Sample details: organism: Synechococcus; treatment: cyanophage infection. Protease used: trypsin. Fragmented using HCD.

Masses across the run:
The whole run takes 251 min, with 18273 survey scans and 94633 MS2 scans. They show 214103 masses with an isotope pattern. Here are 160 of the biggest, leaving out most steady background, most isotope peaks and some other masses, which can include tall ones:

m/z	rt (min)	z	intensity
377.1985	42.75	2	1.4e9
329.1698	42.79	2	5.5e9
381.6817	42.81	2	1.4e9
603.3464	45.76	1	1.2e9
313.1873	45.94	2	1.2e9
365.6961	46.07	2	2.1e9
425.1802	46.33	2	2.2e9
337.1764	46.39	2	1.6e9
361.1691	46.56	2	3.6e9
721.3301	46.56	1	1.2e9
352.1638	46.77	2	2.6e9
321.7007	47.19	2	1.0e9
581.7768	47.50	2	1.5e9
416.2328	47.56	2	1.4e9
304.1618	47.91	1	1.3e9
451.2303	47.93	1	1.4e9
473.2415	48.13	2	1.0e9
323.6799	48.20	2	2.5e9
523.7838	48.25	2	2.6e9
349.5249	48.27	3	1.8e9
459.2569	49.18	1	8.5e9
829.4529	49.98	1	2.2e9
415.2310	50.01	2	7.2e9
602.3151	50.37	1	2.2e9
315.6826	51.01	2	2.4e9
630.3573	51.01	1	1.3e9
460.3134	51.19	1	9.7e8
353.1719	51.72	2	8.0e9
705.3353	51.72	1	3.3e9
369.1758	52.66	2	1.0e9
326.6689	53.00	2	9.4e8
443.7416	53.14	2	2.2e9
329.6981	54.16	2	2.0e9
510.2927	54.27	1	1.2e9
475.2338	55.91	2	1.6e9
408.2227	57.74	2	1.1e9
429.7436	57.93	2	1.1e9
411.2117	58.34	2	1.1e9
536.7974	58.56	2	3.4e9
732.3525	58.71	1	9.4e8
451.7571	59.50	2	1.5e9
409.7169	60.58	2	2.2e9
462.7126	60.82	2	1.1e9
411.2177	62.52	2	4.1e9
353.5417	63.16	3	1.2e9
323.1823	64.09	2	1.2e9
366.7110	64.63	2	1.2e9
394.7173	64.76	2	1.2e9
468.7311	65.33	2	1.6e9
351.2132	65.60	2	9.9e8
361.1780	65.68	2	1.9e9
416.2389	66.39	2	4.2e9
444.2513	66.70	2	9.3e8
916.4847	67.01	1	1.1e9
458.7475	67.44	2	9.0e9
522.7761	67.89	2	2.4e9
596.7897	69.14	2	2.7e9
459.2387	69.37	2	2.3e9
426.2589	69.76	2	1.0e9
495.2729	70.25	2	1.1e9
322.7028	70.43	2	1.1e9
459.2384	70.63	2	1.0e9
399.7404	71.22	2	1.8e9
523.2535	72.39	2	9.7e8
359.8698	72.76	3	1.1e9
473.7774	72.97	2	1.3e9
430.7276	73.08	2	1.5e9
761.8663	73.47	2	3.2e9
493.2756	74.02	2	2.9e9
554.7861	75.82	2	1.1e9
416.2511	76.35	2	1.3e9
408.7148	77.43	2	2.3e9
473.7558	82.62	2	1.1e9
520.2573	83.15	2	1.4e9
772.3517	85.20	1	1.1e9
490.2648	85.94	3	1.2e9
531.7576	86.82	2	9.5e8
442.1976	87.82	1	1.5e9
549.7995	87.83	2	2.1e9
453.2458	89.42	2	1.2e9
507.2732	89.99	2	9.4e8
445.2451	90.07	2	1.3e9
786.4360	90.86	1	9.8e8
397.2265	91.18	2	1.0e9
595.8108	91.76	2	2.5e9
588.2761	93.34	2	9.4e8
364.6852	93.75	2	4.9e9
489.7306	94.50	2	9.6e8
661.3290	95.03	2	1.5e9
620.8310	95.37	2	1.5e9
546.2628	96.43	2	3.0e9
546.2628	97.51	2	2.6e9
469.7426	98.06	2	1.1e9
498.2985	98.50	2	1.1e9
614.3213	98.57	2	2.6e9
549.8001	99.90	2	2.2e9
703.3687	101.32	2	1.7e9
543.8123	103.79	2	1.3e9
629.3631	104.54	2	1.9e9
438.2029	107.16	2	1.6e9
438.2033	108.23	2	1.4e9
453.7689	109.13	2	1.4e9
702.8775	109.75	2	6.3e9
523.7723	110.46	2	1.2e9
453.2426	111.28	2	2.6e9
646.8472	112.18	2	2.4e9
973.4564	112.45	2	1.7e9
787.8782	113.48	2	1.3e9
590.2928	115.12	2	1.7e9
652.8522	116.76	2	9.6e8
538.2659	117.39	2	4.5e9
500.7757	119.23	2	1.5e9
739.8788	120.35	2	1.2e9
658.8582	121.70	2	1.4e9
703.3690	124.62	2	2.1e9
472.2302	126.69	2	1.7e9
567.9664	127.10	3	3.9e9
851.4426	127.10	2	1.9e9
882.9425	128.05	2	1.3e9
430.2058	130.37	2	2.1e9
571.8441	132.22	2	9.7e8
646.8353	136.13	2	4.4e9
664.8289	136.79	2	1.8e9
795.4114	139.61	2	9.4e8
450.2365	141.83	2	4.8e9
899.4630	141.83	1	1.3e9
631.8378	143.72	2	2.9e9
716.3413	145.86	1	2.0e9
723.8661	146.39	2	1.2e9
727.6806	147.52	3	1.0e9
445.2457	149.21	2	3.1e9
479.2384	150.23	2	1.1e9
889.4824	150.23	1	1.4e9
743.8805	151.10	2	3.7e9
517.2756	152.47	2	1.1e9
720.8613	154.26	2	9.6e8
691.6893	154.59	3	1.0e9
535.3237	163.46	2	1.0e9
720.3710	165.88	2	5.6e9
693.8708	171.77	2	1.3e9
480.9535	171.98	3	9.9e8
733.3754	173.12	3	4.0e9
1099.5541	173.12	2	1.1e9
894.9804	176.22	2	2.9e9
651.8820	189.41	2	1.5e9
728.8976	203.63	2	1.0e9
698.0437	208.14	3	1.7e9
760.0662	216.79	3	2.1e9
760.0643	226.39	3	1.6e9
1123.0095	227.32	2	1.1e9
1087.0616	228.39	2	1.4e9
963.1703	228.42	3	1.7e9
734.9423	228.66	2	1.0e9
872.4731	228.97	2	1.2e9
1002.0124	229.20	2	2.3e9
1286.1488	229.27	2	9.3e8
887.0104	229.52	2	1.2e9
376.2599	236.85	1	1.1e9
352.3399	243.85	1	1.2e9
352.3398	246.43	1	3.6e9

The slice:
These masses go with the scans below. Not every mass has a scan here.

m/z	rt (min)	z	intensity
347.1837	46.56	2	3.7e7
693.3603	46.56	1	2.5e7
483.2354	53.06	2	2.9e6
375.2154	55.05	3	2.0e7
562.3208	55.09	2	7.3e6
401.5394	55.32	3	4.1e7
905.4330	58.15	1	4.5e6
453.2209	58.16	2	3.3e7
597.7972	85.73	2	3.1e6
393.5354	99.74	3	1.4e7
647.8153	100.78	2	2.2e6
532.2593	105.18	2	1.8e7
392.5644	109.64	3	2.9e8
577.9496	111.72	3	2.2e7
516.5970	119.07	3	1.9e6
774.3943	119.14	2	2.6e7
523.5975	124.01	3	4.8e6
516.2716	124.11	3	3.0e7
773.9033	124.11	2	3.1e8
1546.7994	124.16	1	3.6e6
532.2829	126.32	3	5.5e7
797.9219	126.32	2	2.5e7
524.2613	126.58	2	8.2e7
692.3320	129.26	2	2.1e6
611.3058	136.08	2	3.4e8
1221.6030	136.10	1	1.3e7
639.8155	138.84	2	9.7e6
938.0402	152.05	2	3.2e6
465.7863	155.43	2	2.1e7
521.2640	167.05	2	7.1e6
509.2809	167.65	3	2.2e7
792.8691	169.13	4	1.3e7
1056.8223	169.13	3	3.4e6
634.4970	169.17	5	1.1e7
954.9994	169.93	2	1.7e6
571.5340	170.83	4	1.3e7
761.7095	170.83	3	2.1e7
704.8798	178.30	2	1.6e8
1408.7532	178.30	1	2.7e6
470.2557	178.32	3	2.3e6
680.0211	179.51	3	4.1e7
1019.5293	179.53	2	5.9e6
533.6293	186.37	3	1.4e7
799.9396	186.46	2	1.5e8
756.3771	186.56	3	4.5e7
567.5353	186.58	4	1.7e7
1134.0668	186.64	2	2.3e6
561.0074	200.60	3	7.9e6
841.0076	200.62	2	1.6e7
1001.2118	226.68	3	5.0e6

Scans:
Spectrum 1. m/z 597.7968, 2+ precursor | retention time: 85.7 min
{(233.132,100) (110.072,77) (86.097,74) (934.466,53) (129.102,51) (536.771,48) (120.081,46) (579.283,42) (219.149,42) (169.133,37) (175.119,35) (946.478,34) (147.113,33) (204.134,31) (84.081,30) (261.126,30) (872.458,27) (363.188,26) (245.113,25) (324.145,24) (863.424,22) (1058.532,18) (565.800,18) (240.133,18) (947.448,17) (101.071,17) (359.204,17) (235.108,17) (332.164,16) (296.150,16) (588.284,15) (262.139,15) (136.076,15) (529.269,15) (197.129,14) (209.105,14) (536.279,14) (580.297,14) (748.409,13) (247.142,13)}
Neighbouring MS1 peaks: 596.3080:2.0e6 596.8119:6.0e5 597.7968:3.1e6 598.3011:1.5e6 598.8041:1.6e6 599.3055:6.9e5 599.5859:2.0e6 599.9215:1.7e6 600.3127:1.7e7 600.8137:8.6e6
Assignments: 147.113 is y1 +K, 204.134 is y2 +G, 748.409 is y7, 863.424 is y8 +D, 934.466 is y9 +A, 261.126 is b2 +M[+15.9949]I, 332.164 is b3 +A, 129.102 is y1-H2O, 197.129 is b2-CH4SO, 233.132 is a2, 565.800 is parent-CH4SO^2+, 84.081 is K-NH3 immonium, 86.097 is L/I immonium
Leading candidate: M[+15.9949]IADAMDKVGK
Certainty: confident

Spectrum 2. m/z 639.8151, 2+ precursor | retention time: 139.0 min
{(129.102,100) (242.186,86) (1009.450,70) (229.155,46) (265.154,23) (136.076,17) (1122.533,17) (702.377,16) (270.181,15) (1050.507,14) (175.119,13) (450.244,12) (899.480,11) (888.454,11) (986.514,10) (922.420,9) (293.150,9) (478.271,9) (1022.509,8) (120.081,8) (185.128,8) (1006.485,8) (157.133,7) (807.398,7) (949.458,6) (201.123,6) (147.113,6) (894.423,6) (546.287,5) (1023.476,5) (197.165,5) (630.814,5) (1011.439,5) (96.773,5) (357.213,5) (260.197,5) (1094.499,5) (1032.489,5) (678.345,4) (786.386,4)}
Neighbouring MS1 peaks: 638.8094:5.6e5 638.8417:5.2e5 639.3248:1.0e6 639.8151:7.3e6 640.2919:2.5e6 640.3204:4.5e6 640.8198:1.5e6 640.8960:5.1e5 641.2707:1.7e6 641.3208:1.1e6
Assignments: 147.113 is y1 +K, 260.197 is y2 +L, 678.345 is y6, 807.398 is y7 +E, 922.420 is y8 +D, 1009.450 is y9 +S, 1122.533 is y10 +L, 270.181 is b2 +[+57.0215]-VL, 357.213 is b3 +S, 129.102 is a1, 242.186 is a2, 630.814 is parent-H2O^2+, 201.123 is int. LS
Leading candidate: [+57.0215]-VLSDESEAMLK
Certainty: probable

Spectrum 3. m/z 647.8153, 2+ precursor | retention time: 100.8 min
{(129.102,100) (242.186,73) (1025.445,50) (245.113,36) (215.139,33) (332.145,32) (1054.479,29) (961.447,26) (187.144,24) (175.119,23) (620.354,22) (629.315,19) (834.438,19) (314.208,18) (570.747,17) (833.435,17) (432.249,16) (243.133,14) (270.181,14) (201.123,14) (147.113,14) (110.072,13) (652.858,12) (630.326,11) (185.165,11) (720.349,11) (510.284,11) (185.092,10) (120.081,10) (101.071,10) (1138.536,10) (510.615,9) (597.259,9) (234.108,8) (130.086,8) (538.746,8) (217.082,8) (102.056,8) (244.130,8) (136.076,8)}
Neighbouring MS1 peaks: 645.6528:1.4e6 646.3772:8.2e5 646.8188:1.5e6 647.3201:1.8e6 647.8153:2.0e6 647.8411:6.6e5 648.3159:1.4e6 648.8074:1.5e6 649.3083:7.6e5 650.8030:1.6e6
Assignments: 147.113 is y1 +K, 1025.445 is y9, 1138.536 is y10 +L, 270.181 is b2 +[+57.0215]-VL, 130.086 is y1-NH3, 961.447 is y9-CH4SO, 129.102 is a1, 242.186 is a2, 102.056 is E immonium
Leading candidate: [+57.0215]-VLSDESEAM[+15.9949]LK
Certainty: unlikely

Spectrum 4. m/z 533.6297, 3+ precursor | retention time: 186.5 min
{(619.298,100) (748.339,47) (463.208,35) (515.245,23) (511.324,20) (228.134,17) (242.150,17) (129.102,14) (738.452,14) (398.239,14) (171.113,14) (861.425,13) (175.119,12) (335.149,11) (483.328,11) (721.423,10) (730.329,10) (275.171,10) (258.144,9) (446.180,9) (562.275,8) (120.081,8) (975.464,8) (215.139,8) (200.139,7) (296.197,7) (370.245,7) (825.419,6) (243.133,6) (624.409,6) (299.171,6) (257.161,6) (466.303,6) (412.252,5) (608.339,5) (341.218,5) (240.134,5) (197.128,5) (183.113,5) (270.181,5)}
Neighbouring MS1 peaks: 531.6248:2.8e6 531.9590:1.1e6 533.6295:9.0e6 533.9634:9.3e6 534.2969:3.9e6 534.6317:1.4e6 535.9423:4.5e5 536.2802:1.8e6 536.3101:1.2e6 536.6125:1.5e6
Assignments: 175.119 is y1 +R, 335.149 is y2 +C[+57.0215], 463.208 is y3 +Q, 562.275 is y4 +V, 619.298 is y5 +G, 748.339 is y6 +E, 861.425 is y7 +L, 975.464 is y8 +N, 171.113 is b2 +LG, 242.150 is b3 +A, 412.252 is b5 +LG, 511.324 is b6 +V, 624.409 is b7 +L, 738.452 is b8 +N, 446.180 is y3-NH3, 730.329 is y6-H2O, 721.423 is b8-NH3, 483.328 is a6, 200.139 is int. LN-CO, 215.139 is int. LE-CO, 228.134 is int. LN, 243.133 is int. LE, 270.181 is int. LGV, 299.171 is int. GALG, 341.218 is int. LNL
Leading candidate: LGALGVLNLEGVQC[+57.0215]R
Certainty: confident

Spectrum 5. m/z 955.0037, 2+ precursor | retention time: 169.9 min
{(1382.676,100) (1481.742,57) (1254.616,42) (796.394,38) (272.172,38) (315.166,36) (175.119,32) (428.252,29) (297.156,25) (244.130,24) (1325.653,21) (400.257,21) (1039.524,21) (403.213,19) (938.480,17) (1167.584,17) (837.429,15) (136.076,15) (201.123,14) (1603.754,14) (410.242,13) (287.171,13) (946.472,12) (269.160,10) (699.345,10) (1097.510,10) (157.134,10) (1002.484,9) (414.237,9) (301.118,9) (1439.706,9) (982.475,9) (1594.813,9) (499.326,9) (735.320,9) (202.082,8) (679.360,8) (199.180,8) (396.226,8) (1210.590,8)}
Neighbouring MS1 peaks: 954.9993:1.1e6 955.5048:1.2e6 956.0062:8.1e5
Assignments: 175.119 is y1 +R, 272.172 is y2 +P, 403.213 is y3 +M, 679.360 is y5 +YL, 837.429 is y7 +GT, 938.480 is y8 +T, 1039.524 is y9 +T, 1167.584 is y10 +Q, 1254.616 is y11 +S, 1325.653 is y12 +A, 1382.676 is y13 +G, 1481.742 is y14 +V, 1594.813 is y15 +I, 202.082 is b3 +GGS, 315.166 is b4 +L, 428.252 is b5 +I, 297.156 is b4-H2O, 410.242 is b5-H2O, 287.171 is a4, 400.257 is a5, 201.123 is int. SL, 136.076 is Y immonium
Leading candidate: GGSLIVGASQTTGTYLMPR
Certainty: probable

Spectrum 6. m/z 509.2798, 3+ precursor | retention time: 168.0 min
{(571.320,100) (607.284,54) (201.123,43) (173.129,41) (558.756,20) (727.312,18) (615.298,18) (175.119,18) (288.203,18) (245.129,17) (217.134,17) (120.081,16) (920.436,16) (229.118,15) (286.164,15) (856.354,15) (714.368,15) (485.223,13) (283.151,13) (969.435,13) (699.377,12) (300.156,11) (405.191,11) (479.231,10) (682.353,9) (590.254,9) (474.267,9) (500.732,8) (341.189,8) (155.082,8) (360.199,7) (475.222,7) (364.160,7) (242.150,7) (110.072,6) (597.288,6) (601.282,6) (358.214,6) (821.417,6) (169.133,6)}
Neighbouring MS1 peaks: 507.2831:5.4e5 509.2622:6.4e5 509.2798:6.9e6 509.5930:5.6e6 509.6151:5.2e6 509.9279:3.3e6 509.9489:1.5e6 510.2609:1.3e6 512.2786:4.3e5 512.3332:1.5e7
Assignments: 175.119 is y1 +R, 288.203 is y2 +I, 474.267 is y4 +GE, 571.320 is y5 +P, 286.164 is y5^2+, 699.377 is y6 +Q, 229.118 is b2 +VE, 615.298 is b6, 714.368 is b7 +V, 682.353 is y6-NH3, 341.189 is y6-H2O^2+, 597.288 is b6-H2O, 201.123 is a2, 155.082 is int. PG, 242.150 is int. LQ, 300.156 is int. EGL
Leading candidate: VEGLSD[+14.0157]VLQPGEIR
Certainty: possible
Next best: VE[+14.0157]GLSDVLQPGEIR [unlikely]

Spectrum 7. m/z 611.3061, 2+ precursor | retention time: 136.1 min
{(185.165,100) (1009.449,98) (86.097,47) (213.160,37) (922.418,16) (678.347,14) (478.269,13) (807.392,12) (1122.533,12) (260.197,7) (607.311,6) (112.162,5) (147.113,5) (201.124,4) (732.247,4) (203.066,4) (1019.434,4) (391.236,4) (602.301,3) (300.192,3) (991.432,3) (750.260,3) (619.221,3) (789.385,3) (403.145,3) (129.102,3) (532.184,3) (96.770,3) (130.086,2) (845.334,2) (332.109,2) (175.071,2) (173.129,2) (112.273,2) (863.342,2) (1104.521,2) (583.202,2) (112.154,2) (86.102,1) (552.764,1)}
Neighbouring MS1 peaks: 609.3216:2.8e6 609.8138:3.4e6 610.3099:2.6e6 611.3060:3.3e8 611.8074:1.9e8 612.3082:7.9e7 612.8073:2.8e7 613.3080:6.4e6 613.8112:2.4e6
Against scan 2, this peptide measures about 57.02 Da lighter. Shared peaks include that scan's y1, y2, y6, y7, y8, y9 and y10. Moved by the same mass: scan 2's b2 to 213.160, b3 to 300.192.
Assignments: 147.113 is y1 +K, 260.197 is y2 +L, 391.236 is y3 +M, 678.347 is y6 +SEA, 807.392 is y7 +E, 922.418 is y8 +D, 1009.449 is y9 +S, 1122.533 is y10 +L, 213.160 is b2 +VL, 300.192 is b3 +S, 129.102 is y1-H2O, 130.086 is y1-NH3, 789.385 is y7-H2O, 991.432 is y9-H2O, 1104.521 is y10-H2O, 552.764 is y10-H2O^2+, 185.165 is a2, 602.301 is parent-H2O^2+, 173.129 is int. LS-CO, 175.071 is int. SD-CO, 201.124 is int. LS, 203.066 is int. SD, 332.109 is int. SDE, 86.097 is L/I immonium
Leading candidate: VLSDESEAMLK
Certainty: confident

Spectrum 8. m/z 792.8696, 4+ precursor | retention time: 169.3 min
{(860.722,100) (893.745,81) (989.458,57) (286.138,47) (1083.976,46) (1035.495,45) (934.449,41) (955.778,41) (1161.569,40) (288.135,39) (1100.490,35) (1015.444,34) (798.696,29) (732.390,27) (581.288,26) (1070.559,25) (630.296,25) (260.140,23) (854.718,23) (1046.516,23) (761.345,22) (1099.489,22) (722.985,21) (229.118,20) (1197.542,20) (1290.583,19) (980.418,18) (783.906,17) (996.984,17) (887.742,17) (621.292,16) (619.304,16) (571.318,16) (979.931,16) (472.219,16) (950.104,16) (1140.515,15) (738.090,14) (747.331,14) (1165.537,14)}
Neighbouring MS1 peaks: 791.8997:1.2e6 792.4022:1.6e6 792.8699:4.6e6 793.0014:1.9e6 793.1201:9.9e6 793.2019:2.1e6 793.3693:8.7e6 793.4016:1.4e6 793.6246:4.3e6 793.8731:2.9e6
Assignments: 619.304 is y5, 732.390 is y6 +L, 934.449 is y8 +SD, 1035.495 is y9 +T, 630.296 is y11^2+ +SH, 761.345 is y13^2+ +FD, 979.931 is y17^2+, 1015.444 is y18^2+ +A, 1083.976 is y19^2+ +H, 722.985 is y19^3+, 1140.515 is y20^2+ +L, 1197.542 is y21^2+ +N, 798.696 is y21^3+, 1290.583 is y22^2+ +W, 860.722 is y22^3+, 955.778 is y24^3+ +WV, 989.458 is y25^3+ +T, 893.745 is b23^3+, 621.292 is y11-H2O^2+, 286.138 is b3-H2O, 472.219 is b4-H2O, 229.118 is int. DL, 260.140 is int. TW-CO, 288.135 is int. TW
Leading candidate: TTTWVWNLHANAHDFDSHTSDLEEVSR
Certainty: confident

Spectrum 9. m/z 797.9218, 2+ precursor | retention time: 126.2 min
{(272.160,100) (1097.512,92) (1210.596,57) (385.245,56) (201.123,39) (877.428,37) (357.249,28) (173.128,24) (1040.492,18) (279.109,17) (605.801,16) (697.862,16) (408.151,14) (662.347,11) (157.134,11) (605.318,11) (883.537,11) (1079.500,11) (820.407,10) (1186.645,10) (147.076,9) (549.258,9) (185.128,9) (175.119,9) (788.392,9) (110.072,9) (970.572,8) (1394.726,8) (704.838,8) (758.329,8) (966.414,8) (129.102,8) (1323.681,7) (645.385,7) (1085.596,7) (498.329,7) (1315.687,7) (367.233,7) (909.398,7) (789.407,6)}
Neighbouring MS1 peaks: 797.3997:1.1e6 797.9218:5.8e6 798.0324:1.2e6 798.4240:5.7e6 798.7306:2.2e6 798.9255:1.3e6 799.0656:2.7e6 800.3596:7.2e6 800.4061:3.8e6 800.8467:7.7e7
Assignments: 605.318 is y6, 820.407 is y8 +SQ, 877.428 is y9 +G, 1040.492 is y10 +Y, 1097.512 is y11 +G, 549.258 is y11^2+, 1210.596 is y12 +I, 605.801 is y12^2+, 1323.681 is y13 +I, 662.347 is y13^2+, 1394.726 is y14 +A, 697.862 is y14^2+, 201.123 is b2 +TV, 272.160 is b3 +A, 385.245 is b4 +I, 498.329 is b5 +I, 185.128 is y2-H2O, 1079.500 is y11-H2O, 367.233 is b4-H2O, 173.128 is a2, 357.249 is a4, 789.407 is parent-NH3^2+, 110.072 is H immonium
Leading candidate: TVAIIGYGSQGHAHAL
Certainty: confident

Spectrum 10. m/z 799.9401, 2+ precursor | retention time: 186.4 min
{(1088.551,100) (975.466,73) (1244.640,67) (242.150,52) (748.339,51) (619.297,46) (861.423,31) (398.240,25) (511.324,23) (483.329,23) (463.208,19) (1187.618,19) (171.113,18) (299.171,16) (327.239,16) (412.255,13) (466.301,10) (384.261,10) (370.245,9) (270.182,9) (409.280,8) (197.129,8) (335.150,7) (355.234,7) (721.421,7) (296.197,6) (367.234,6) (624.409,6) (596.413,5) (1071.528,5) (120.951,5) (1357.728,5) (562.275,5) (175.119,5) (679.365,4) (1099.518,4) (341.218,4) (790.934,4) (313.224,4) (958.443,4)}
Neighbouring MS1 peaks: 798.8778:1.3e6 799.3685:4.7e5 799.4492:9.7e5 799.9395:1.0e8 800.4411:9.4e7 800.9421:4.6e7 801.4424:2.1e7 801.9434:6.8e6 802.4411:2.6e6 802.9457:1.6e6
The same neutral mass as scan 4, in a different charge state and at about the same time. The peaks in common include that scan's y1, y2, y3, y4, y5, y6, y7 and y8.
Assignments: 175.119 is y1 +R, 335.150 is y2 +C[+57.0215], 463.208 is y3 +Q, 562.275 is y4 +V, 619.297 is y5 +G, 748.339 is y6 +E, 861.423 is y7 +L, 975.466 is y8 +N, 1088.551 is y9 +L, 1187.618 is y10 +V, 1244.640 is y11 +G, 1357.728 is y12 +L, 679.365 is y12^2+, 171.113 is b2 +LG, 242.150 is b3 +A, 355.234 is b4 +L, 412.255 is b5 +G, 511.324 is b6 +V, 624.409 is b7 +L, 958.443 is y8-NH3, 1071.528 is y9-NH3, 721.421 is b8-NH3, 327.239 is a4, 384.261 is a5, 483.329 is a6, 596.413 is a7, 790.934 is parent-H2O^2+, 270.182 is int. LGV, 299.171 is int. GALG, 341.218 is int. LNL
Leading candidate: LGALGVLNLEGVQC[+57.0215]R
Certainty: confident

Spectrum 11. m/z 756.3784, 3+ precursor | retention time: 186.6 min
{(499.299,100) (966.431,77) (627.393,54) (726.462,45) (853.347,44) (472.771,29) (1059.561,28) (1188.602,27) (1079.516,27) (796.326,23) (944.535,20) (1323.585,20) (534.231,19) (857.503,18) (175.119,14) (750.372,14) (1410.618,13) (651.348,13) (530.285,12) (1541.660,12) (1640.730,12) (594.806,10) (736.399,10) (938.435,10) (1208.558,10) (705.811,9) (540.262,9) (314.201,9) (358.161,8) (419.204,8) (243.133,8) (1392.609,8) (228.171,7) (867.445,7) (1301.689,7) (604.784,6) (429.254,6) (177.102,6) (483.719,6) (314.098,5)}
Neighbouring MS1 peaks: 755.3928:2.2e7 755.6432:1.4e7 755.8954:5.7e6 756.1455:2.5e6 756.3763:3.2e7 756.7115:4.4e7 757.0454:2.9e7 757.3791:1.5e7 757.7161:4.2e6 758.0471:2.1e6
Assignments: 175.119 is y1 +R, 499.299 is y4 +PVQ, 627.393 is y5 +K, 314.201 is y5^2+, 1188.602 is y10, 594.806 is y10^2+, 1301.689 is y11 +L, 651.348 is y11^2+, 736.399 is y13^2+ +GL, 867.445 is y15^2+ +FD, 419.204 is b3 +RFD, 534.231 is b4 +D, 796.326 is b6 +FD, 853.347 is b7 +G, 966.431 is b8 +L, 483.719 is b8^2+, 1079.516 is b9 +L, 540.262 is b9^2+, 1640.730 is b14, 938.435 is a8, 750.372 is parent-H2O^3+
Leading candidate: RFDDFDGLLDDSMIKPVQR
Certainty: confident

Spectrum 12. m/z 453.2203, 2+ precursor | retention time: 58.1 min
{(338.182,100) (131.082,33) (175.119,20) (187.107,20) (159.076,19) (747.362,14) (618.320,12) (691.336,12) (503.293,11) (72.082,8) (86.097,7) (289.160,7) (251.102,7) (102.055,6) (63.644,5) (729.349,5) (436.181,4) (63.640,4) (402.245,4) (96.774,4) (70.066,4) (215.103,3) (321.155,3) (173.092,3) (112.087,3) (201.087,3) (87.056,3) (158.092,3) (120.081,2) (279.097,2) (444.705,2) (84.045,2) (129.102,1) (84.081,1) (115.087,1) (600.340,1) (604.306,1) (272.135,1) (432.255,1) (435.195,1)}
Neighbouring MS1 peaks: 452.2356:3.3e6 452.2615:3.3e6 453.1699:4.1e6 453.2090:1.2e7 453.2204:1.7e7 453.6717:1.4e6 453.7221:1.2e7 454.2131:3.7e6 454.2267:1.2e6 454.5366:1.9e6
Assignments: 175.119 is y1 +R, 289.160 is y2 +N, 402.245 is y3 +L, 503.293 is y4 +T, 618.320 is y5 +N[+0.9840], 747.362 is y6 +E, 159.076 is b2 +SA, 158.092 is y1-NH3, 272.135 is y2-NH3, 729.349 is y6-H2O, 131.082 is a2, 444.705 is parent-NH3^2+, 173.092 is int. AE-CO, 201.087 is int. AE, 84.045 is E-H2O immonium, 86.097 is L/I immonium, 87.056 is N immonium, 102.055 is E immonium, 112.087 is R-NH3 immonium
Leading candidate: SAEN[+0.9840]TLNR
Certainty: confident

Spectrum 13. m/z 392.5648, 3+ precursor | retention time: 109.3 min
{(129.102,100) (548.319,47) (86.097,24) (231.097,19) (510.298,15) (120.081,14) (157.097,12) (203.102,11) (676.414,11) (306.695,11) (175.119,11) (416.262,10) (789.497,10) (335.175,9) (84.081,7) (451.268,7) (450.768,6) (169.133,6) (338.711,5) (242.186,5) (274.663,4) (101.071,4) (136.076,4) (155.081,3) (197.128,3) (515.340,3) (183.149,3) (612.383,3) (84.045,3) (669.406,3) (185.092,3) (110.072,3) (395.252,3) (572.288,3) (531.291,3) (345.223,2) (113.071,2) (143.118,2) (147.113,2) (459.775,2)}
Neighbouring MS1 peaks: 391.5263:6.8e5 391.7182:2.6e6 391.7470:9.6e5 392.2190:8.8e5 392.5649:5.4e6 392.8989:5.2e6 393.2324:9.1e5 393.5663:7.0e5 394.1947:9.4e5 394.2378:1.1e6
Assignments: nothing assigned
Leading candidate: unidentified

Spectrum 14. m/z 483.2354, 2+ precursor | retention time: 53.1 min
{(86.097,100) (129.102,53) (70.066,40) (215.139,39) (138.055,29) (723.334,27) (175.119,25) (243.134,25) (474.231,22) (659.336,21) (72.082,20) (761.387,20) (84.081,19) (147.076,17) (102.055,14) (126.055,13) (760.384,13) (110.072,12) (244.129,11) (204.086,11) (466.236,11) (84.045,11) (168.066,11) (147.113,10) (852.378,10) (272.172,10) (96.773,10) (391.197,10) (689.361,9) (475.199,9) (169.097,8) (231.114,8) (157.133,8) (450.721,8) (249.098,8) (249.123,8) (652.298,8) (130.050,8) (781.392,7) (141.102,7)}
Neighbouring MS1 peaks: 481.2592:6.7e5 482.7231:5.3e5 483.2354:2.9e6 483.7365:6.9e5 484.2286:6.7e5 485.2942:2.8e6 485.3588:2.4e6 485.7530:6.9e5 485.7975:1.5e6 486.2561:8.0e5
Assignments: 147.113 is y1 +K, 466.236 is y4 +AM[+15.9949]T, 652.298 is y6 +AD, 723.334 is y7 +A, 852.378 is y8 +E, 243.134 is b2 +IE, 129.102 is y1-H2O, 659.336 is y7-CH4SO, 215.139 is a2, 474.231 is parent-H2O^2+, 84.045 is E-H2O immonium, 84.081 is K-NH3 immonium, 86.097 is L/I immonium, 102.055 is E immonium
Leading candidate: IEAADAM[+15.9949]TK
Certainty: confident

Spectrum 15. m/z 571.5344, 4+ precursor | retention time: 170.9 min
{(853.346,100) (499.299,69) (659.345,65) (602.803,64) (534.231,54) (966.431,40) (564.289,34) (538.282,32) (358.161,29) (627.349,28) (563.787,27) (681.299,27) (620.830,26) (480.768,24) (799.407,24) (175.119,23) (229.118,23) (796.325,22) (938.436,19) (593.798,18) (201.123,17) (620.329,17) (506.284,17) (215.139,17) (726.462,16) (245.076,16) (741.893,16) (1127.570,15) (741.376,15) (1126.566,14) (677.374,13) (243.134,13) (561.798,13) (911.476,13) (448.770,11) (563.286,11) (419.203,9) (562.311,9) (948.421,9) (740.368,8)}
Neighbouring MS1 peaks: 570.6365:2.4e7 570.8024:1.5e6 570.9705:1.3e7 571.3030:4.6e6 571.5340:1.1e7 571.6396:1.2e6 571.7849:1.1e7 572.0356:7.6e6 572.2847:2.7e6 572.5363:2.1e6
Compared with scan 11, this peptide measures about 16.00 Da heavier. Shared peaks include that scan's b3, b4, b6, b7, b8, y1 and y4. Shifted by that mass, divided by the ion's charge: that scan's y10^2+ to 602.803, y11^2+ to 659.345.
Assignments: 175.119 is y1 +R, 499.299 is y4 +PVQ, 602.803 is y10^2+, 659.345 is y11^2+ +L, 419.203 is b3 +RFD, 534.231 is b4 +D, 681.299 is b5 +F, 796.325 is b6 +D, 853.346 is b7 +G, 966.431 is b8 +L, 593.798 is y10-H2O^2+, 627.349 is y11-CH4SO^2+, 948.421 is b8-H2O, 938.436 is a8, 201.123 is int. LD-CO, 229.118 is int. LD
Leading candidate: RFDDFDGLLDDSM[+15.9949]IKPVQR
Certainty: confident

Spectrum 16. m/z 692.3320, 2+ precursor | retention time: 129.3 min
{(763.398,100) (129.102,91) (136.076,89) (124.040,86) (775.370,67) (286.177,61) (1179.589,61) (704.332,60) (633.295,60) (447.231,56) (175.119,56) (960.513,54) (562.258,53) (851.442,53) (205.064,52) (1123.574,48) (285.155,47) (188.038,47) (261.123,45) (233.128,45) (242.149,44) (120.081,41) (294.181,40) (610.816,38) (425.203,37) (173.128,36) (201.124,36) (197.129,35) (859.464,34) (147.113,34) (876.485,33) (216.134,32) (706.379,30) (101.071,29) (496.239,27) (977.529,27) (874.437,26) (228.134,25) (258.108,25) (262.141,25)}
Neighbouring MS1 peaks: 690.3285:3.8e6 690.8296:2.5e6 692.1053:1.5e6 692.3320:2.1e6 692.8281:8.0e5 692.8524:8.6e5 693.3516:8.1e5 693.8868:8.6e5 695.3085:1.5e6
Assignments: 147.113 is y1 +K, 262.141 is y2 +D, 425.203 is y3 +Y, 496.239 is y4 +A, 706.379 is y6 +PL, 763.398 is y7 +G, 876.485 is y8 +L, 977.529 is y9 +T, 1179.589 is y11 +SD, 205.064 is b2 +GM[+15.9949], 129.102 is y1-H2O, 136.076 is Y immonium
Leading candidate: GM[+15.9949]SDTLGPLAYDK
Certainty: confident

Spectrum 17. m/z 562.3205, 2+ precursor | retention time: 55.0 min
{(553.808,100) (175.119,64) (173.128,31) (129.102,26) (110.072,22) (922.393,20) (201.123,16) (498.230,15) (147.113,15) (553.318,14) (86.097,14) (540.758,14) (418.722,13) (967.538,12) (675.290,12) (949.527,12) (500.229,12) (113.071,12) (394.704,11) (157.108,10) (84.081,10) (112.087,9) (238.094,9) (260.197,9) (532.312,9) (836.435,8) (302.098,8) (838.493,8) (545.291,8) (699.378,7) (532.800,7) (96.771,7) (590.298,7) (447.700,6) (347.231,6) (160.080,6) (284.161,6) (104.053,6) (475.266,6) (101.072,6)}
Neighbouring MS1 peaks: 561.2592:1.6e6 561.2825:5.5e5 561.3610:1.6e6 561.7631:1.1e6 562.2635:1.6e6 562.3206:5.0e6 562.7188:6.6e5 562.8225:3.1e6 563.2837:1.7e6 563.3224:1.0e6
Assignments: 175.119 is y1 +R, 838.493 is y7, 967.538 is y8 +E, 699.378 is b6, 836.435 is b7 +H, 418.722 is b7^2+, 949.527 is b8 +L, 475.266 is b8^2+, 157.108 is y1-H2O, 553.318 is parent-H2O^2+, 553.808 is parent-NH3^2+, 86.097 is L/I immonium, 101.072 is Q immonium, 110.072 is H immonium, 112.087 is R-NH3 immonium
Leading candidate: REQVVSHLR
Certainty: confident

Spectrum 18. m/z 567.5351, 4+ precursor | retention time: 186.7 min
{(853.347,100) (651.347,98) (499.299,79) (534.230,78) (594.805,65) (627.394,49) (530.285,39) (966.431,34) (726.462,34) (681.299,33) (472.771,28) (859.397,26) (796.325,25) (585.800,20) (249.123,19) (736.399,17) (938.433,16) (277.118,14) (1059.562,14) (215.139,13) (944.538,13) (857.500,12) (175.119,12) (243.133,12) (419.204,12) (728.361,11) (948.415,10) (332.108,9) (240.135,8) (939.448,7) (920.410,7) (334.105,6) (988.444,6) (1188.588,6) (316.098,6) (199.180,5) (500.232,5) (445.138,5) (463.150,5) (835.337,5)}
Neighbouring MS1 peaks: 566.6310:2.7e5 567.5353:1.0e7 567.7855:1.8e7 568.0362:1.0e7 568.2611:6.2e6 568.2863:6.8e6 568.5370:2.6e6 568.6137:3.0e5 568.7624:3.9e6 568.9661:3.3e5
Same neutral mass as scan 11, at another charge and at about the same time. The peaks in common include that scan's b7, b8, y1, y4, y5, y10^2+, y11^2+ and y13^2+.
Assignments: 175.119 is y1 +R, 499.299 is y4 +PVQ, 627.394 is y5 +K, 594.805 is y10^2+, 651.347 is y11^2+ +L, 736.399 is y13^2+ +GL, 419.204 is b3 +RFD, 534.230 is b4 +D, 681.299 is b5 +F, 796.325 is b6 +D, 853.347 is b7 +G, 966.431 is b8 +L, 585.800 is y10-H2O^2+, 835.337 is b7-H2O, 948.415 is b8-H2O, 938.433 is a8, 316.098 is int. DSM-H2O, 334.105 is int. DSM
Leading candidate: RFDDFDGLLDDSMIKPVQR
Certainty: confident

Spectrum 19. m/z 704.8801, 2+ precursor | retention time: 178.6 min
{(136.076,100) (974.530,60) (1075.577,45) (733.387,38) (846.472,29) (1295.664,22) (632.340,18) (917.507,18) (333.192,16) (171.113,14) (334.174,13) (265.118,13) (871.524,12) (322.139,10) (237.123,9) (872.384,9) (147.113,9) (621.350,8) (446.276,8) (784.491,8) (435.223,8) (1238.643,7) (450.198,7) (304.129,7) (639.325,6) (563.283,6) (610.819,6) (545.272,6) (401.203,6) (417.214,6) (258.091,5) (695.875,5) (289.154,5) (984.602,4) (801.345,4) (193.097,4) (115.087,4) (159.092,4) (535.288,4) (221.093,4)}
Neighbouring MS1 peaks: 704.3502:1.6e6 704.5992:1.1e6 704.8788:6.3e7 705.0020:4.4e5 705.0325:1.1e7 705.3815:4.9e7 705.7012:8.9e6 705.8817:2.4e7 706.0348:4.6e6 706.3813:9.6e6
Assignments: 147.113 is y1 +K, 333.192 is y2 +W, 446.276 is y3 +L, 632.340 is y5 +GE, 733.387 is y6 +T, 974.530 is y9 +AAV, 1075.577 is y10 +T, 1238.643 is y11 +Y, 1295.664 is y12 +G, 171.113 is b2 +LG, 334.174 is b3 +Y, 435.223 is b4 +T, 610.819 is y11-H2O^2+, 639.325 is y12-H2O^2+, 417.214 is b4-H2O, 695.875 is parent-H2O^2+, 193.097 is int. GY-CO, 221.093 is int. GY, 237.123 is int. YT-CO, 265.118 is int. YT, 304.129 is int. GYT-H2O, 322.139 is int. GYT, 401.203 is int. TGEL, 136.076 is Y immonium, 159.092 is W immonium
Leading candidate: LGYTAAVTGELWK
Certainty: confident

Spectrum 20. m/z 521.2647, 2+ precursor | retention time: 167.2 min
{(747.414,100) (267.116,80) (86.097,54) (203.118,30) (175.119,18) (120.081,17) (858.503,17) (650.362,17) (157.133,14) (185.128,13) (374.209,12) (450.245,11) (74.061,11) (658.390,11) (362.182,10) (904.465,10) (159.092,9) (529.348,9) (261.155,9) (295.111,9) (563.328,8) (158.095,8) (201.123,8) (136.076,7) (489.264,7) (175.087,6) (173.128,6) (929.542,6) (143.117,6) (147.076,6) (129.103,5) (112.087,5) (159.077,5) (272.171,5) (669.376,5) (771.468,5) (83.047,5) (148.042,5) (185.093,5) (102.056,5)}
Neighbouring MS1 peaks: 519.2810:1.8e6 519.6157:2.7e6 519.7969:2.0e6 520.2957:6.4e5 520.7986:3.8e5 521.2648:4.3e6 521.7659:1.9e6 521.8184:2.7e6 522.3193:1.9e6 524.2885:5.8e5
Assignments: 175.119 is y1 +R, 450.245 is y4 +FAG, 563.328 is y5 +L, 650.362 is y6 +S, 747.414 is y7 +P, 374.209 is y7^2+, 295.111 is b2 +M[+15.9949]F, 267.116 is a2, 489.264 is parent-CH4SO^2+, 173.128 is int. SL-CO, 185.093 is int. PS, 201.123 is int. SL, 86.097 is L/I immonium, 112.087 is R-NH3 immonium, 120.081 is F immonium
Leading candidate: M[+15.9949]FPSLFAGR
Certainty: confident

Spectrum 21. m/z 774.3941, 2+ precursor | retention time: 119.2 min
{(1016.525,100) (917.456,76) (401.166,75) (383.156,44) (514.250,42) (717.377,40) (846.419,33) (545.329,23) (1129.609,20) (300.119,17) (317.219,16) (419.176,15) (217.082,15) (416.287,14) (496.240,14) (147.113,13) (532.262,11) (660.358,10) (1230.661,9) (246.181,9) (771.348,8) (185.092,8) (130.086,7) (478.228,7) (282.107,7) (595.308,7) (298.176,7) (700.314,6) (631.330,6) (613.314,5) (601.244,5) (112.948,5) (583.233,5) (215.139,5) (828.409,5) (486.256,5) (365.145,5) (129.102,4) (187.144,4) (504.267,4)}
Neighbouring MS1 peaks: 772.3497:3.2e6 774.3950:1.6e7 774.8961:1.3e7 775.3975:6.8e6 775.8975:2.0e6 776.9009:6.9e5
Assignments: 147.113 is y1 +K, 246.181 is y2 +V, 317.219 is y3 +A, 416.287 is y4 +V, 545.329 is y5 +E, 660.358 is y6 +N[+0.9840], 717.377 is y7 +G, 846.419 is y8 +E, 917.456 is y9 +A, 1016.525 is y10 +V, 1129.609 is y11 +I, 1230.661 is y12 +T, 217.082 is b2 +DT, 419.176 is b4 +TT, 532.262 is b5 +I, 631.330 is b6 +V, 129.102 is y1-H2O, 130.086 is y1-NH3, 828.409 is y8-H2O, 300.119 is b3-H2O, 401.166 is b4-H2O, 514.250 is b5-H2O, 613.314 is b6-H2O, 504.267 is a5, 187.144 is int. TI-CO, 215.139 is int. TI
Leading candidate: DTTTIVAEGN[+0.9840]EVAVK
Certainty: confident

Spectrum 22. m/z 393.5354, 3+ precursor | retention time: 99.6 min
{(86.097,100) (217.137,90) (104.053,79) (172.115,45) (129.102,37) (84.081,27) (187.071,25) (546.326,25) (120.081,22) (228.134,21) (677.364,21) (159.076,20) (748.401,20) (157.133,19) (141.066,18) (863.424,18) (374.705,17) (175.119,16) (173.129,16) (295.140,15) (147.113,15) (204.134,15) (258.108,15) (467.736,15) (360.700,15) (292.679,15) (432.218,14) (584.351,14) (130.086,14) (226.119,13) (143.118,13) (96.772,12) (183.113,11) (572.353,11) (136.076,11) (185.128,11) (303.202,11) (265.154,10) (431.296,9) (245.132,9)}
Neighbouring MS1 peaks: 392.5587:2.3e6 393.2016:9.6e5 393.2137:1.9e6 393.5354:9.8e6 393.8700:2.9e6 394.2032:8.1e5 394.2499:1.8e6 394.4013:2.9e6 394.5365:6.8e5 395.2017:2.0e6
Against scan 1, the neutral mass is about 15.99 Da lighter. The peaks in common include scan 1's y1, y2, y7 and y8. Moved by the same mass: scan 1's b2 to 245.132.
Assignments: 147.113 is y1 +K, 204.134 is y2 +G, 303.202 is y3 +V, 431.296 is y4 +K, 546.326 is y5 +D, 677.364 is y6 +M, 748.401 is y7 +A, 374.705 is y7^2+, 863.424 is y8 +D, 432.218 is y8^2+, 467.736 is y9^2+ +A, 245.132 is b2 +MI, 129.102 is y1-H2O, 130.086 is y1-NH3, 265.154 is y5-NH3^2+, 217.137 is a2, 157.133 is int. IA-CO, 159.076 is int. AD-CO, 185.128 is int. IA, 187.071 is int. AD, 258.108 is int. ADA, 84.081 is K-NH3 immonium, 86.097 is L/I immonium, 104.053 is M immonium
Leading candidate: MIADAMDKVGK
Certainty: confident

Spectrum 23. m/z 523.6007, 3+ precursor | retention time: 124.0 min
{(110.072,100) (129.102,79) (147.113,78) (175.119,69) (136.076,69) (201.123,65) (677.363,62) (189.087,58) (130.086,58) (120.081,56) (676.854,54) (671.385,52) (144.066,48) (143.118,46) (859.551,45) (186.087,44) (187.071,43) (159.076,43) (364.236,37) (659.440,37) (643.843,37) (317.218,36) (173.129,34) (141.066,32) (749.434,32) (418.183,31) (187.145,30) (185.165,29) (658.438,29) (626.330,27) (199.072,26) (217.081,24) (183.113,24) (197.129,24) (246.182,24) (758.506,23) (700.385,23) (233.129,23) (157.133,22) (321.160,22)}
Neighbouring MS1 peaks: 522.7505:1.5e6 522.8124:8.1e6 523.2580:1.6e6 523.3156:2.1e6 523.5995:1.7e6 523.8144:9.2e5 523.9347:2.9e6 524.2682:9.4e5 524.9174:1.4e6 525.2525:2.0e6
Assignments: 147.113 is y1 +K, 246.182 is y2 +V, 317.218 is y3 +A, 626.330 is y12^2+, 676.854 is y13^2+ +T, 217.081 is b2 +DT, 129.102 is y1-H2O, 130.086 is y1-NH3, 199.072 is b2-H2O, 189.087 is a2
Leading candidate: DTTTIVAEGNEVAVK with a sodium ion in place of a proton (+21.982 Da) (unlocalised)
Certainty: possible

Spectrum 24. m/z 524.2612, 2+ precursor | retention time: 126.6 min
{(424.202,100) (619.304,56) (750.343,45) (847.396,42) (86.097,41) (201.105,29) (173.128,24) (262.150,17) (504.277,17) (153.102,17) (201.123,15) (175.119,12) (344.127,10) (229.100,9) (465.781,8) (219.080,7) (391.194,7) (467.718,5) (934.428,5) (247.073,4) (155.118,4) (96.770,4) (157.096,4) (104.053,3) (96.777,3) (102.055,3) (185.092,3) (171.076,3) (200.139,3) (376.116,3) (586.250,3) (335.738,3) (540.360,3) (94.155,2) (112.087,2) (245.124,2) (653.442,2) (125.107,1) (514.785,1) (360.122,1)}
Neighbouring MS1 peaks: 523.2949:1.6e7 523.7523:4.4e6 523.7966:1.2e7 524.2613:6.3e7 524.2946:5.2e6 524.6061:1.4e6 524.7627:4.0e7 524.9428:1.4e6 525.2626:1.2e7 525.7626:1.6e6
Assignments: 175.119 is y1 +R, 262.150 is y2 +S, 391.194 is y3 +E, 504.277 is y4 +L, 619.304 is y5 +D, 750.343 is y6 +M, 847.396 is y7 +P, 424.202 is y7^2+, 934.428 is y8 +S, 467.718 is y8^2+, 201.123 is b2 +LS, 245.124 is y2-NH3, 173.128 is a2, 157.096 is int. SP-CO, 185.092 is int. SP, 201.105 is int. PM-CO, 219.080 is int. MD-CO, 229.100 is int. PM, 247.073 is int. MD, 344.127 is int. PMD, 586.250 is int. PMDLE, 86.097 is L/I immonium, 102.055 is E immonium, 104.053 is M immonium, 112.087 is R-NH3 immonium
Leading candidate: LSPMDLESR
Certainty: likely
Next best: LSPMDIESR [unlikely]

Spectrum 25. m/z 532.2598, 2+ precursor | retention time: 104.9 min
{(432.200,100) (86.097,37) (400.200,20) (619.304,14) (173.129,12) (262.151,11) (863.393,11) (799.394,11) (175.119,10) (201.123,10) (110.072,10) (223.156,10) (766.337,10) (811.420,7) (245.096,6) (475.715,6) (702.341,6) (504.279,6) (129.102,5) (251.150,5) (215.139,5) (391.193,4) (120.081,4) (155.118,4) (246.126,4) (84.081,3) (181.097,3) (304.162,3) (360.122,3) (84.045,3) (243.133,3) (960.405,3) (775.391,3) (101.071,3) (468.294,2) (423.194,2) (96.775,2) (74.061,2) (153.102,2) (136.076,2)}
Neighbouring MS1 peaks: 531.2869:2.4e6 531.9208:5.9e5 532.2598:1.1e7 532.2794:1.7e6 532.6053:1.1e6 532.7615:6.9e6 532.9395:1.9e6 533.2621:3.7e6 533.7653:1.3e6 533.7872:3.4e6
Assignments: 175.119 is y1 +R, 262.151 is y2 +S, 391.193 is y3 +E, 504.279 is y4 +L, 619.304 is y5 +D, 766.337 is y6 +M[+15.9949], 863.393 is y7 +P, 432.200 is y7^2+, 475.715 is y8^2+ +S, 201.123 is b2 +LS, 702.341 is y6-CH4SO, 799.394 is y7-CH4SO, 400.200 is y7-CH4SO^2+, 423.194 is y7-H2O^2+, 173.129 is a2, 215.139 is int. LE-CO, 243.133 is int. LE, 245.096 is int. PM[+15.9949], 360.122 is int. PM[+15.9949]D, 84.045 is E-H2O immonium, 86.097 is L/I immonium
Leading candidate: LSPM[+15.9949]DLESR
Certainty: likely
Next best: LSPM[+15.9949]DIESR [unlikely]

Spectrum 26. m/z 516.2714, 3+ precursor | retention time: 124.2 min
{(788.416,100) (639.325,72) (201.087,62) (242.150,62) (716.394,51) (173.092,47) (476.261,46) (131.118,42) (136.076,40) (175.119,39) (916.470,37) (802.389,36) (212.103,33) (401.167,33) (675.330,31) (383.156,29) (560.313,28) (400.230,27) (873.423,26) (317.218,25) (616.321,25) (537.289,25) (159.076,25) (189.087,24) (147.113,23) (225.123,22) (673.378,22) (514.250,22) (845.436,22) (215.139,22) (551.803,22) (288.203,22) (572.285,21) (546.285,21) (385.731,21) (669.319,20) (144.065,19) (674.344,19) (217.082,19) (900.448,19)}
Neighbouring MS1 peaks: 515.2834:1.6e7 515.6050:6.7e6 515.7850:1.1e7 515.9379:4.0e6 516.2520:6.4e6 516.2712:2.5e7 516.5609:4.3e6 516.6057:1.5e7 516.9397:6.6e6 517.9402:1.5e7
Relative to scan 21, this peptide measures about 0.98 Da lighter. The peaks in common include scan 21's b2, y1 and y3. Shifted by that mass: scan 21's y7 to 716.394, y8 to 845.436, y9 to 916.470.
Assignments: 147.113 is y1 +K, 317.218 is y3 +AV, 716.394 is y7, 845.436 is y8 +E, 916.470 is y9 +A, 217.082 is b2 +DT, 401.167 is b4-H2O, 514.250 is b5-H2O, 189.087 is a2
Leading candidate: DTTTIVAEGNEVAVK
Certainty: probable

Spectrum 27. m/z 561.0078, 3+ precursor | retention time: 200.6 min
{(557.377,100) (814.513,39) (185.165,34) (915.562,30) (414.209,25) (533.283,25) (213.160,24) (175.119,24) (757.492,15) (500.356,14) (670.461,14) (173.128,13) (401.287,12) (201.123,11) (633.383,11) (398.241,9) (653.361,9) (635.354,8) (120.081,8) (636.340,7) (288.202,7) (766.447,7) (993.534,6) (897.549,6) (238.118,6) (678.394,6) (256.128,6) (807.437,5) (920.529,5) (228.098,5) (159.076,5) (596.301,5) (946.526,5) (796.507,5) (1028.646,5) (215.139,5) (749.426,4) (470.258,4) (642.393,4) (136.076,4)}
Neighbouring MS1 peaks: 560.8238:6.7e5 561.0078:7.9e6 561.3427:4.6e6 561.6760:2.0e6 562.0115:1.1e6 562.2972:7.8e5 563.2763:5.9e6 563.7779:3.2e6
Assignments: 175.119 is y1 +R, 288.202 is y2 +L, 401.287 is y3 +I, 500.356 is y4 +V, 557.377 is y5 +G, 670.461 is y6 +I, 757.492 is y7 +S, 814.513 is y8 +G, 915.562 is y9 +T, 1028.646 is y10 +I, 642.393 is y13^2+ +PGT, 213.160 is b2 +IV, 398.241 is b4 +AN, 653.361 is b7 +PGT, 766.447 is b8 +I, 796.507 is y8-H2O, 897.549 is y9-H2O, 633.383 is y13-H2O^2+, 635.354 is b7-H2O, 636.340 is b7-NH3, 749.426 is b8-NH3, 993.534 is b11-H2O, 185.165 is a2, 159.076 is int. GT, 173.128 is int. SI-CO, 201.123 is int. SI, 215.139 is int. TI, 238.118 is int. PGT-H2O, 256.128 is int. PGT, 470.258 is int. PGTIT
Leading candidate: IVANPGTITGSIGVILR
Certainty: confident

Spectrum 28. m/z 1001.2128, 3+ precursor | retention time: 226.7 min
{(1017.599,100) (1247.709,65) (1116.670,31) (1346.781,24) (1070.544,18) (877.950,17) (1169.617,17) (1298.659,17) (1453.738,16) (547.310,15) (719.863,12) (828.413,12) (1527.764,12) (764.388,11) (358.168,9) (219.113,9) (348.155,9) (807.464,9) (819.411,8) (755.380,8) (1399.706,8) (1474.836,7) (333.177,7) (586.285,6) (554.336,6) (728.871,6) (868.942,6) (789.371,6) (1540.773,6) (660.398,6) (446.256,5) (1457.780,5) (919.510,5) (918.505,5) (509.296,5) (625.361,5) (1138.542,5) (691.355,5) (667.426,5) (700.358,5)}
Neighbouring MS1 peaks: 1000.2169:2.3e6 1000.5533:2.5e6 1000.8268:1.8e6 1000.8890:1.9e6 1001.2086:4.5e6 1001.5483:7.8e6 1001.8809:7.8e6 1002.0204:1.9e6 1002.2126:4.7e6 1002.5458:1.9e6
Assignments: 333.177 is y3 +GEK, 446.256 is y4 +I, 547.310 is y5 +T, 660.398 is y6 +I, 807.464 is y7 +F, 1017.599 is y9 +PL, 1116.670 is y10 +V, 1247.709 is y11 +M, 1346.781 is y12 +V, 1474.836 is y13 +Q, 789.371 is b9, 1070.544 is b12 +PAI, 1169.617 is b13 +V, 1298.659 is b14 +E, 1399.706 is b15 +T, 700.358 is b15^2+, 728.871 is b16^2+ +G, 1527.764 is b17 +A, 764.388 is b17^2+, 828.413 is b18^2+ +Q, 877.950 is b19^2+ +V, 691.355 is b15-H2O^2+, 719.863 is b16-H2O^2+, 755.380 is b17-H2O^2+, 819.411 is b18-H2O^2+, 868.942 is b19-H2O^2+
Leading candidate: GDTATGGTKPAIVETGAQVMVPLFITIGEK
Certainty: probable

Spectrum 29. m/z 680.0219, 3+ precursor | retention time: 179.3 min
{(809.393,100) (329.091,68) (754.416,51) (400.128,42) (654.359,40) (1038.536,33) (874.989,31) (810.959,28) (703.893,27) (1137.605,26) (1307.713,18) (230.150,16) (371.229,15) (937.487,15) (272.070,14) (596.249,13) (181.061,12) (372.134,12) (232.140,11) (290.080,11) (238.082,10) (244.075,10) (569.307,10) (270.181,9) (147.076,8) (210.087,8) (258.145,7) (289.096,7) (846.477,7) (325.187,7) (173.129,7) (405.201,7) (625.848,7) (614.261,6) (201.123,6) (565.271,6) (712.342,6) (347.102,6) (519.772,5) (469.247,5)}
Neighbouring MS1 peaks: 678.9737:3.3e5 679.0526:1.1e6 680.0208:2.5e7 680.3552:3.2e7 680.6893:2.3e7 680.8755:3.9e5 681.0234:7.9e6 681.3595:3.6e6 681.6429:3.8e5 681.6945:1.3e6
Assignments: 232.140 is y2 +GR, 565.271 is y5 +GFE, 712.342 is y6 +F, 809.393 is y7 +P, 405.201 is y7^2+, 937.487 is y8 +K, 469.247 is y8^2+, 1038.536 is y9 +T, 519.772 is y9^2+, 1137.605 is y10 +V, 569.307 is y10^2+, 625.848 is y11^2+ +I, 1307.713 is y12 +G, 654.359 is y12^2+, 703.893 is y13^2+ +V, 754.416 is y14^2+ +T, 810.959 is y15^2+ +L, 846.477 is y16^2+ +A, 874.989 is y17^2+ +G, 290.080 is b2 +EC[+57.0215], 347.102 is b3 +G, 272.070 is b2-H2O, 329.091 is b3-H2O, 400.128 is b4-H2O, 614.261 is b6-H2O, 173.129 is int. TV-CO, 201.123 is int. TV, 230.150 is int. TK, 258.145 is int. TVG, 270.181 is int. VGI, 289.096 is int. C[+57.0215]GA, 371.229 is int. LTVG
Leading candidate: EC[+57.0215]GALTVGIVTKPFGFEGR
Certainty: confident

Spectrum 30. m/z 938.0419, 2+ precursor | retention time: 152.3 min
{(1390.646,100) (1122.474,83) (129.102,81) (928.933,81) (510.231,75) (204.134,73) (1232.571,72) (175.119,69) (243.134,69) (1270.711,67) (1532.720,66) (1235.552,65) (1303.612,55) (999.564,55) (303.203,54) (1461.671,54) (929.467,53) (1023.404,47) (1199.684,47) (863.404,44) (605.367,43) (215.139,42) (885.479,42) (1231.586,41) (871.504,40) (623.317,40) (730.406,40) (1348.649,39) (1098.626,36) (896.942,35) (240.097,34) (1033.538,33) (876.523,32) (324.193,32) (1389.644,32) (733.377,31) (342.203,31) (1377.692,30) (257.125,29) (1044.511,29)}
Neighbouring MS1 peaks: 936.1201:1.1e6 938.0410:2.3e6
Assignments: nothing assigned
Leading candidate: unknown

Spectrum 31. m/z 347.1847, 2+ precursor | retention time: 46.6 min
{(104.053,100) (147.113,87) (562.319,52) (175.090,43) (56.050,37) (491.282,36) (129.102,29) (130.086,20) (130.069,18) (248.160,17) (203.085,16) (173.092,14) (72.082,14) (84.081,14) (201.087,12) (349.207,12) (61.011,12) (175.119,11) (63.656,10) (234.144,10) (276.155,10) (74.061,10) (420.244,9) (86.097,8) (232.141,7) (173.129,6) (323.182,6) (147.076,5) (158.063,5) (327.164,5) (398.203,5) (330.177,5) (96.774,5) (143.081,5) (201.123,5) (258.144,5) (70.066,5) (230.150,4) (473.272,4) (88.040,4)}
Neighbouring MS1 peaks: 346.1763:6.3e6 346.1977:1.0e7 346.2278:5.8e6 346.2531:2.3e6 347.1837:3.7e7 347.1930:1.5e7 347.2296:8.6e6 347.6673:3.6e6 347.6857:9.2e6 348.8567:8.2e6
Assignments: 147.113 is y1 +K, 248.160 is y2 +T, 349.207 is y3 +T, 420.244 is y4 +A, 491.282 is y5 +A, 562.319 is y6 +A, 203.085 is b2 +MA, 129.102 is y1-H2O, 130.086 is y1-NH3, 230.150 is y2-H2O, 473.272 is y5-H2O, 175.090 is a2, 143.081 is int. AA, 173.092 is int. AT, 74.061 is T immonium, 84.081 is K-NH3 immonium, 104.053 is M immonium
Leading candidate: MAAATTK
Certainty: confident

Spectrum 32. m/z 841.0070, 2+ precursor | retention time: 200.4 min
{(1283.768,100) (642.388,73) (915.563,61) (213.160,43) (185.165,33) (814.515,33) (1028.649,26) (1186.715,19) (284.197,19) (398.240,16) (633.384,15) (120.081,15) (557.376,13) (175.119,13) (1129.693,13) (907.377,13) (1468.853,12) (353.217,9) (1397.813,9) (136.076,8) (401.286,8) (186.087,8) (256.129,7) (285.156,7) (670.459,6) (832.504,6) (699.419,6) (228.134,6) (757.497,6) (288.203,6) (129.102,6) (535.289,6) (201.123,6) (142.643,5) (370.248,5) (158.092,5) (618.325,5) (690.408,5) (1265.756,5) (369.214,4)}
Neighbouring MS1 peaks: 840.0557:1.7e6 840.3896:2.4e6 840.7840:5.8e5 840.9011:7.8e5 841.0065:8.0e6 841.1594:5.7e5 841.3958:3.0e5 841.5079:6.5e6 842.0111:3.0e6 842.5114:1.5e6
The same neutral mass as scan 27, at another charge and at about the same time. Recurring here: scan 27's y3, y5, y6, y7, y8, y9, y10 and y13^2+.
Assignments: 175.119 is y1 +R, 288.203 is y2 +L, 401.286 is y3 +I, 557.376 is y5 +GV, 670.459 is y6 +I, 757.497 is y7 +S, 814.515 is y8 +G, 915.563 is y9 +T, 1028.649 is y10 +I, 1129.693 is y11 +T, 1186.715 is y12 +G, 1283.768 is y13 +P, 642.388 is y13^2+, 1397.813 is y14 +N, 1468.853 is y15 +A, 213.160 is b2 +IV, 284.197 is b3 +A, 398.240 is b4 +N, 158.092 is y1-NH3, 1265.756 is y13-H2O, 633.384 is y13-H2O^2+, 690.408 is y14-H2O^2+, 535.289 is b6-NH3, 185.165 is a2, 370.248 is a4, 186.087 is int. AN, 201.123 is int. SI, 256.129 is int. PGT, 285.156 is int. VAN, 369.214 is int. PGTI
Leading candidate: IVANPGTITGSIGVILR
Certainty: confident

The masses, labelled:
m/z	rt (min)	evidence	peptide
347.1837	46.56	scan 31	MAAATTK
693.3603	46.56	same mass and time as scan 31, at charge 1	MAAATTK
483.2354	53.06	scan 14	IEAADAM[+15.9949]TK
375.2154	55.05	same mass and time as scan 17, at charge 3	REQVVSHLR
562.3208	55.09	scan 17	REQVVSHLR
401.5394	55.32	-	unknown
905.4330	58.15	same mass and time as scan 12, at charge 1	SAEN[+0.9840]TLNR
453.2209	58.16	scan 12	SAEN[+0.9840]TLNR
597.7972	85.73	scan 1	M[+15.9949]IADAMDKVGK
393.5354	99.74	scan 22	MIADAMDKVGK
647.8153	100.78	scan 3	[+57.0215]-VLSDESEAM[+15.9949]LK (only a guess)
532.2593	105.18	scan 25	LSPM[+15.9949]DLESR (I or L uncertain)
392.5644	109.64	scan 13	unknown
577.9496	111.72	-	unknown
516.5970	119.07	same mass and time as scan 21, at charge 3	DTTTIVAEGN[+0.9840]EVAVK
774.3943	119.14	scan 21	DTTTIVAEGN[+0.9840]EVAVK
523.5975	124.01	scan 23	DTTTIVAEGNEVAVK + a sodium ion in place of a proton (+21.982 Da) (site open) (only a guess)
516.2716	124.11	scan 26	DTTTIVAEGNEVAVK
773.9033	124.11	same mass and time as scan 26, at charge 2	DTTTIVAEGNEVAVK
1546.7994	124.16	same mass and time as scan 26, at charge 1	DTTTIVAEGNEVAVK
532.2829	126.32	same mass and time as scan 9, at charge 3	TVAIIGYGSQGHAHAL
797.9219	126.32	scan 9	TVAIIGYGSQGHAHAL
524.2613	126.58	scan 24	LSPMDLESR (I or L uncertain)
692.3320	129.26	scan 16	GM[+15.9949]SDTLGPLAYDK
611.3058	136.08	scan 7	VLSDESEAMLK
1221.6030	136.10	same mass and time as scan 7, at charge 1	VLSDESEAMLK
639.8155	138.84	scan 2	[+57.0215]-VLSDESEAMLK
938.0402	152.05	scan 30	unknown
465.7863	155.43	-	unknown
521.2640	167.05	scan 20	M[+15.9949]FPSLFAGR
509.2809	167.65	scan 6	VEGLSD[+14.0157]VLQPGEIR (uncertain)
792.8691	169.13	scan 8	TTTWVWNLHANAHDFDSHTSDLEEVSR
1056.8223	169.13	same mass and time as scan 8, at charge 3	TTTWVWNLHANAHDFDSHTSDLEEVSR
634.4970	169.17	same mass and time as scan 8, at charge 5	TTTWVWNLHANAHDFDSHTSDLEEVSR
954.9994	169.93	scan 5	GGSLIVGASQTTGTYLMPR
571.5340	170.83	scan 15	RFDDFDGLLDDSM[+15.9949]IKPVQR
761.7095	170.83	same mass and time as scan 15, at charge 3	RFDDFDGLLDDSM[+15.9949]IKPVQR
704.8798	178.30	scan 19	LGYTAAVTGELWK
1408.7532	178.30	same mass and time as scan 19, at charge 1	LGYTAAVTGELWK
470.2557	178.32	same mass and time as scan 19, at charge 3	LGYTAAVTGELWK
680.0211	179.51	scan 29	EC[+57.0215]GALTVGIVTKPFGFEGR
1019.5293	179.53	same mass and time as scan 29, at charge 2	EC[+57.0215]GALTVGIVTKPFGFEGR
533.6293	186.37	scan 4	LGALGVLNLEGVQC[+57.0215]R
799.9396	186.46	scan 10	LGALGVLNLEGVQC[+57.0215]R
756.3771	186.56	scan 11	RFDDFDGLLDDSMIKPVQR
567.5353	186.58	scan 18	RFDDFDGLLDDSMIKPVQR
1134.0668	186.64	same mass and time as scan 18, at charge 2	RFDDFDGLLDDSMIKPVQR
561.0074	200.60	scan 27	IVANPGTITGSIGVILR
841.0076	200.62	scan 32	IVANPGTITGSIGVILR
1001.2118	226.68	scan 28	GDTATGGTKPAIVETGAQVMVPLFITIGEK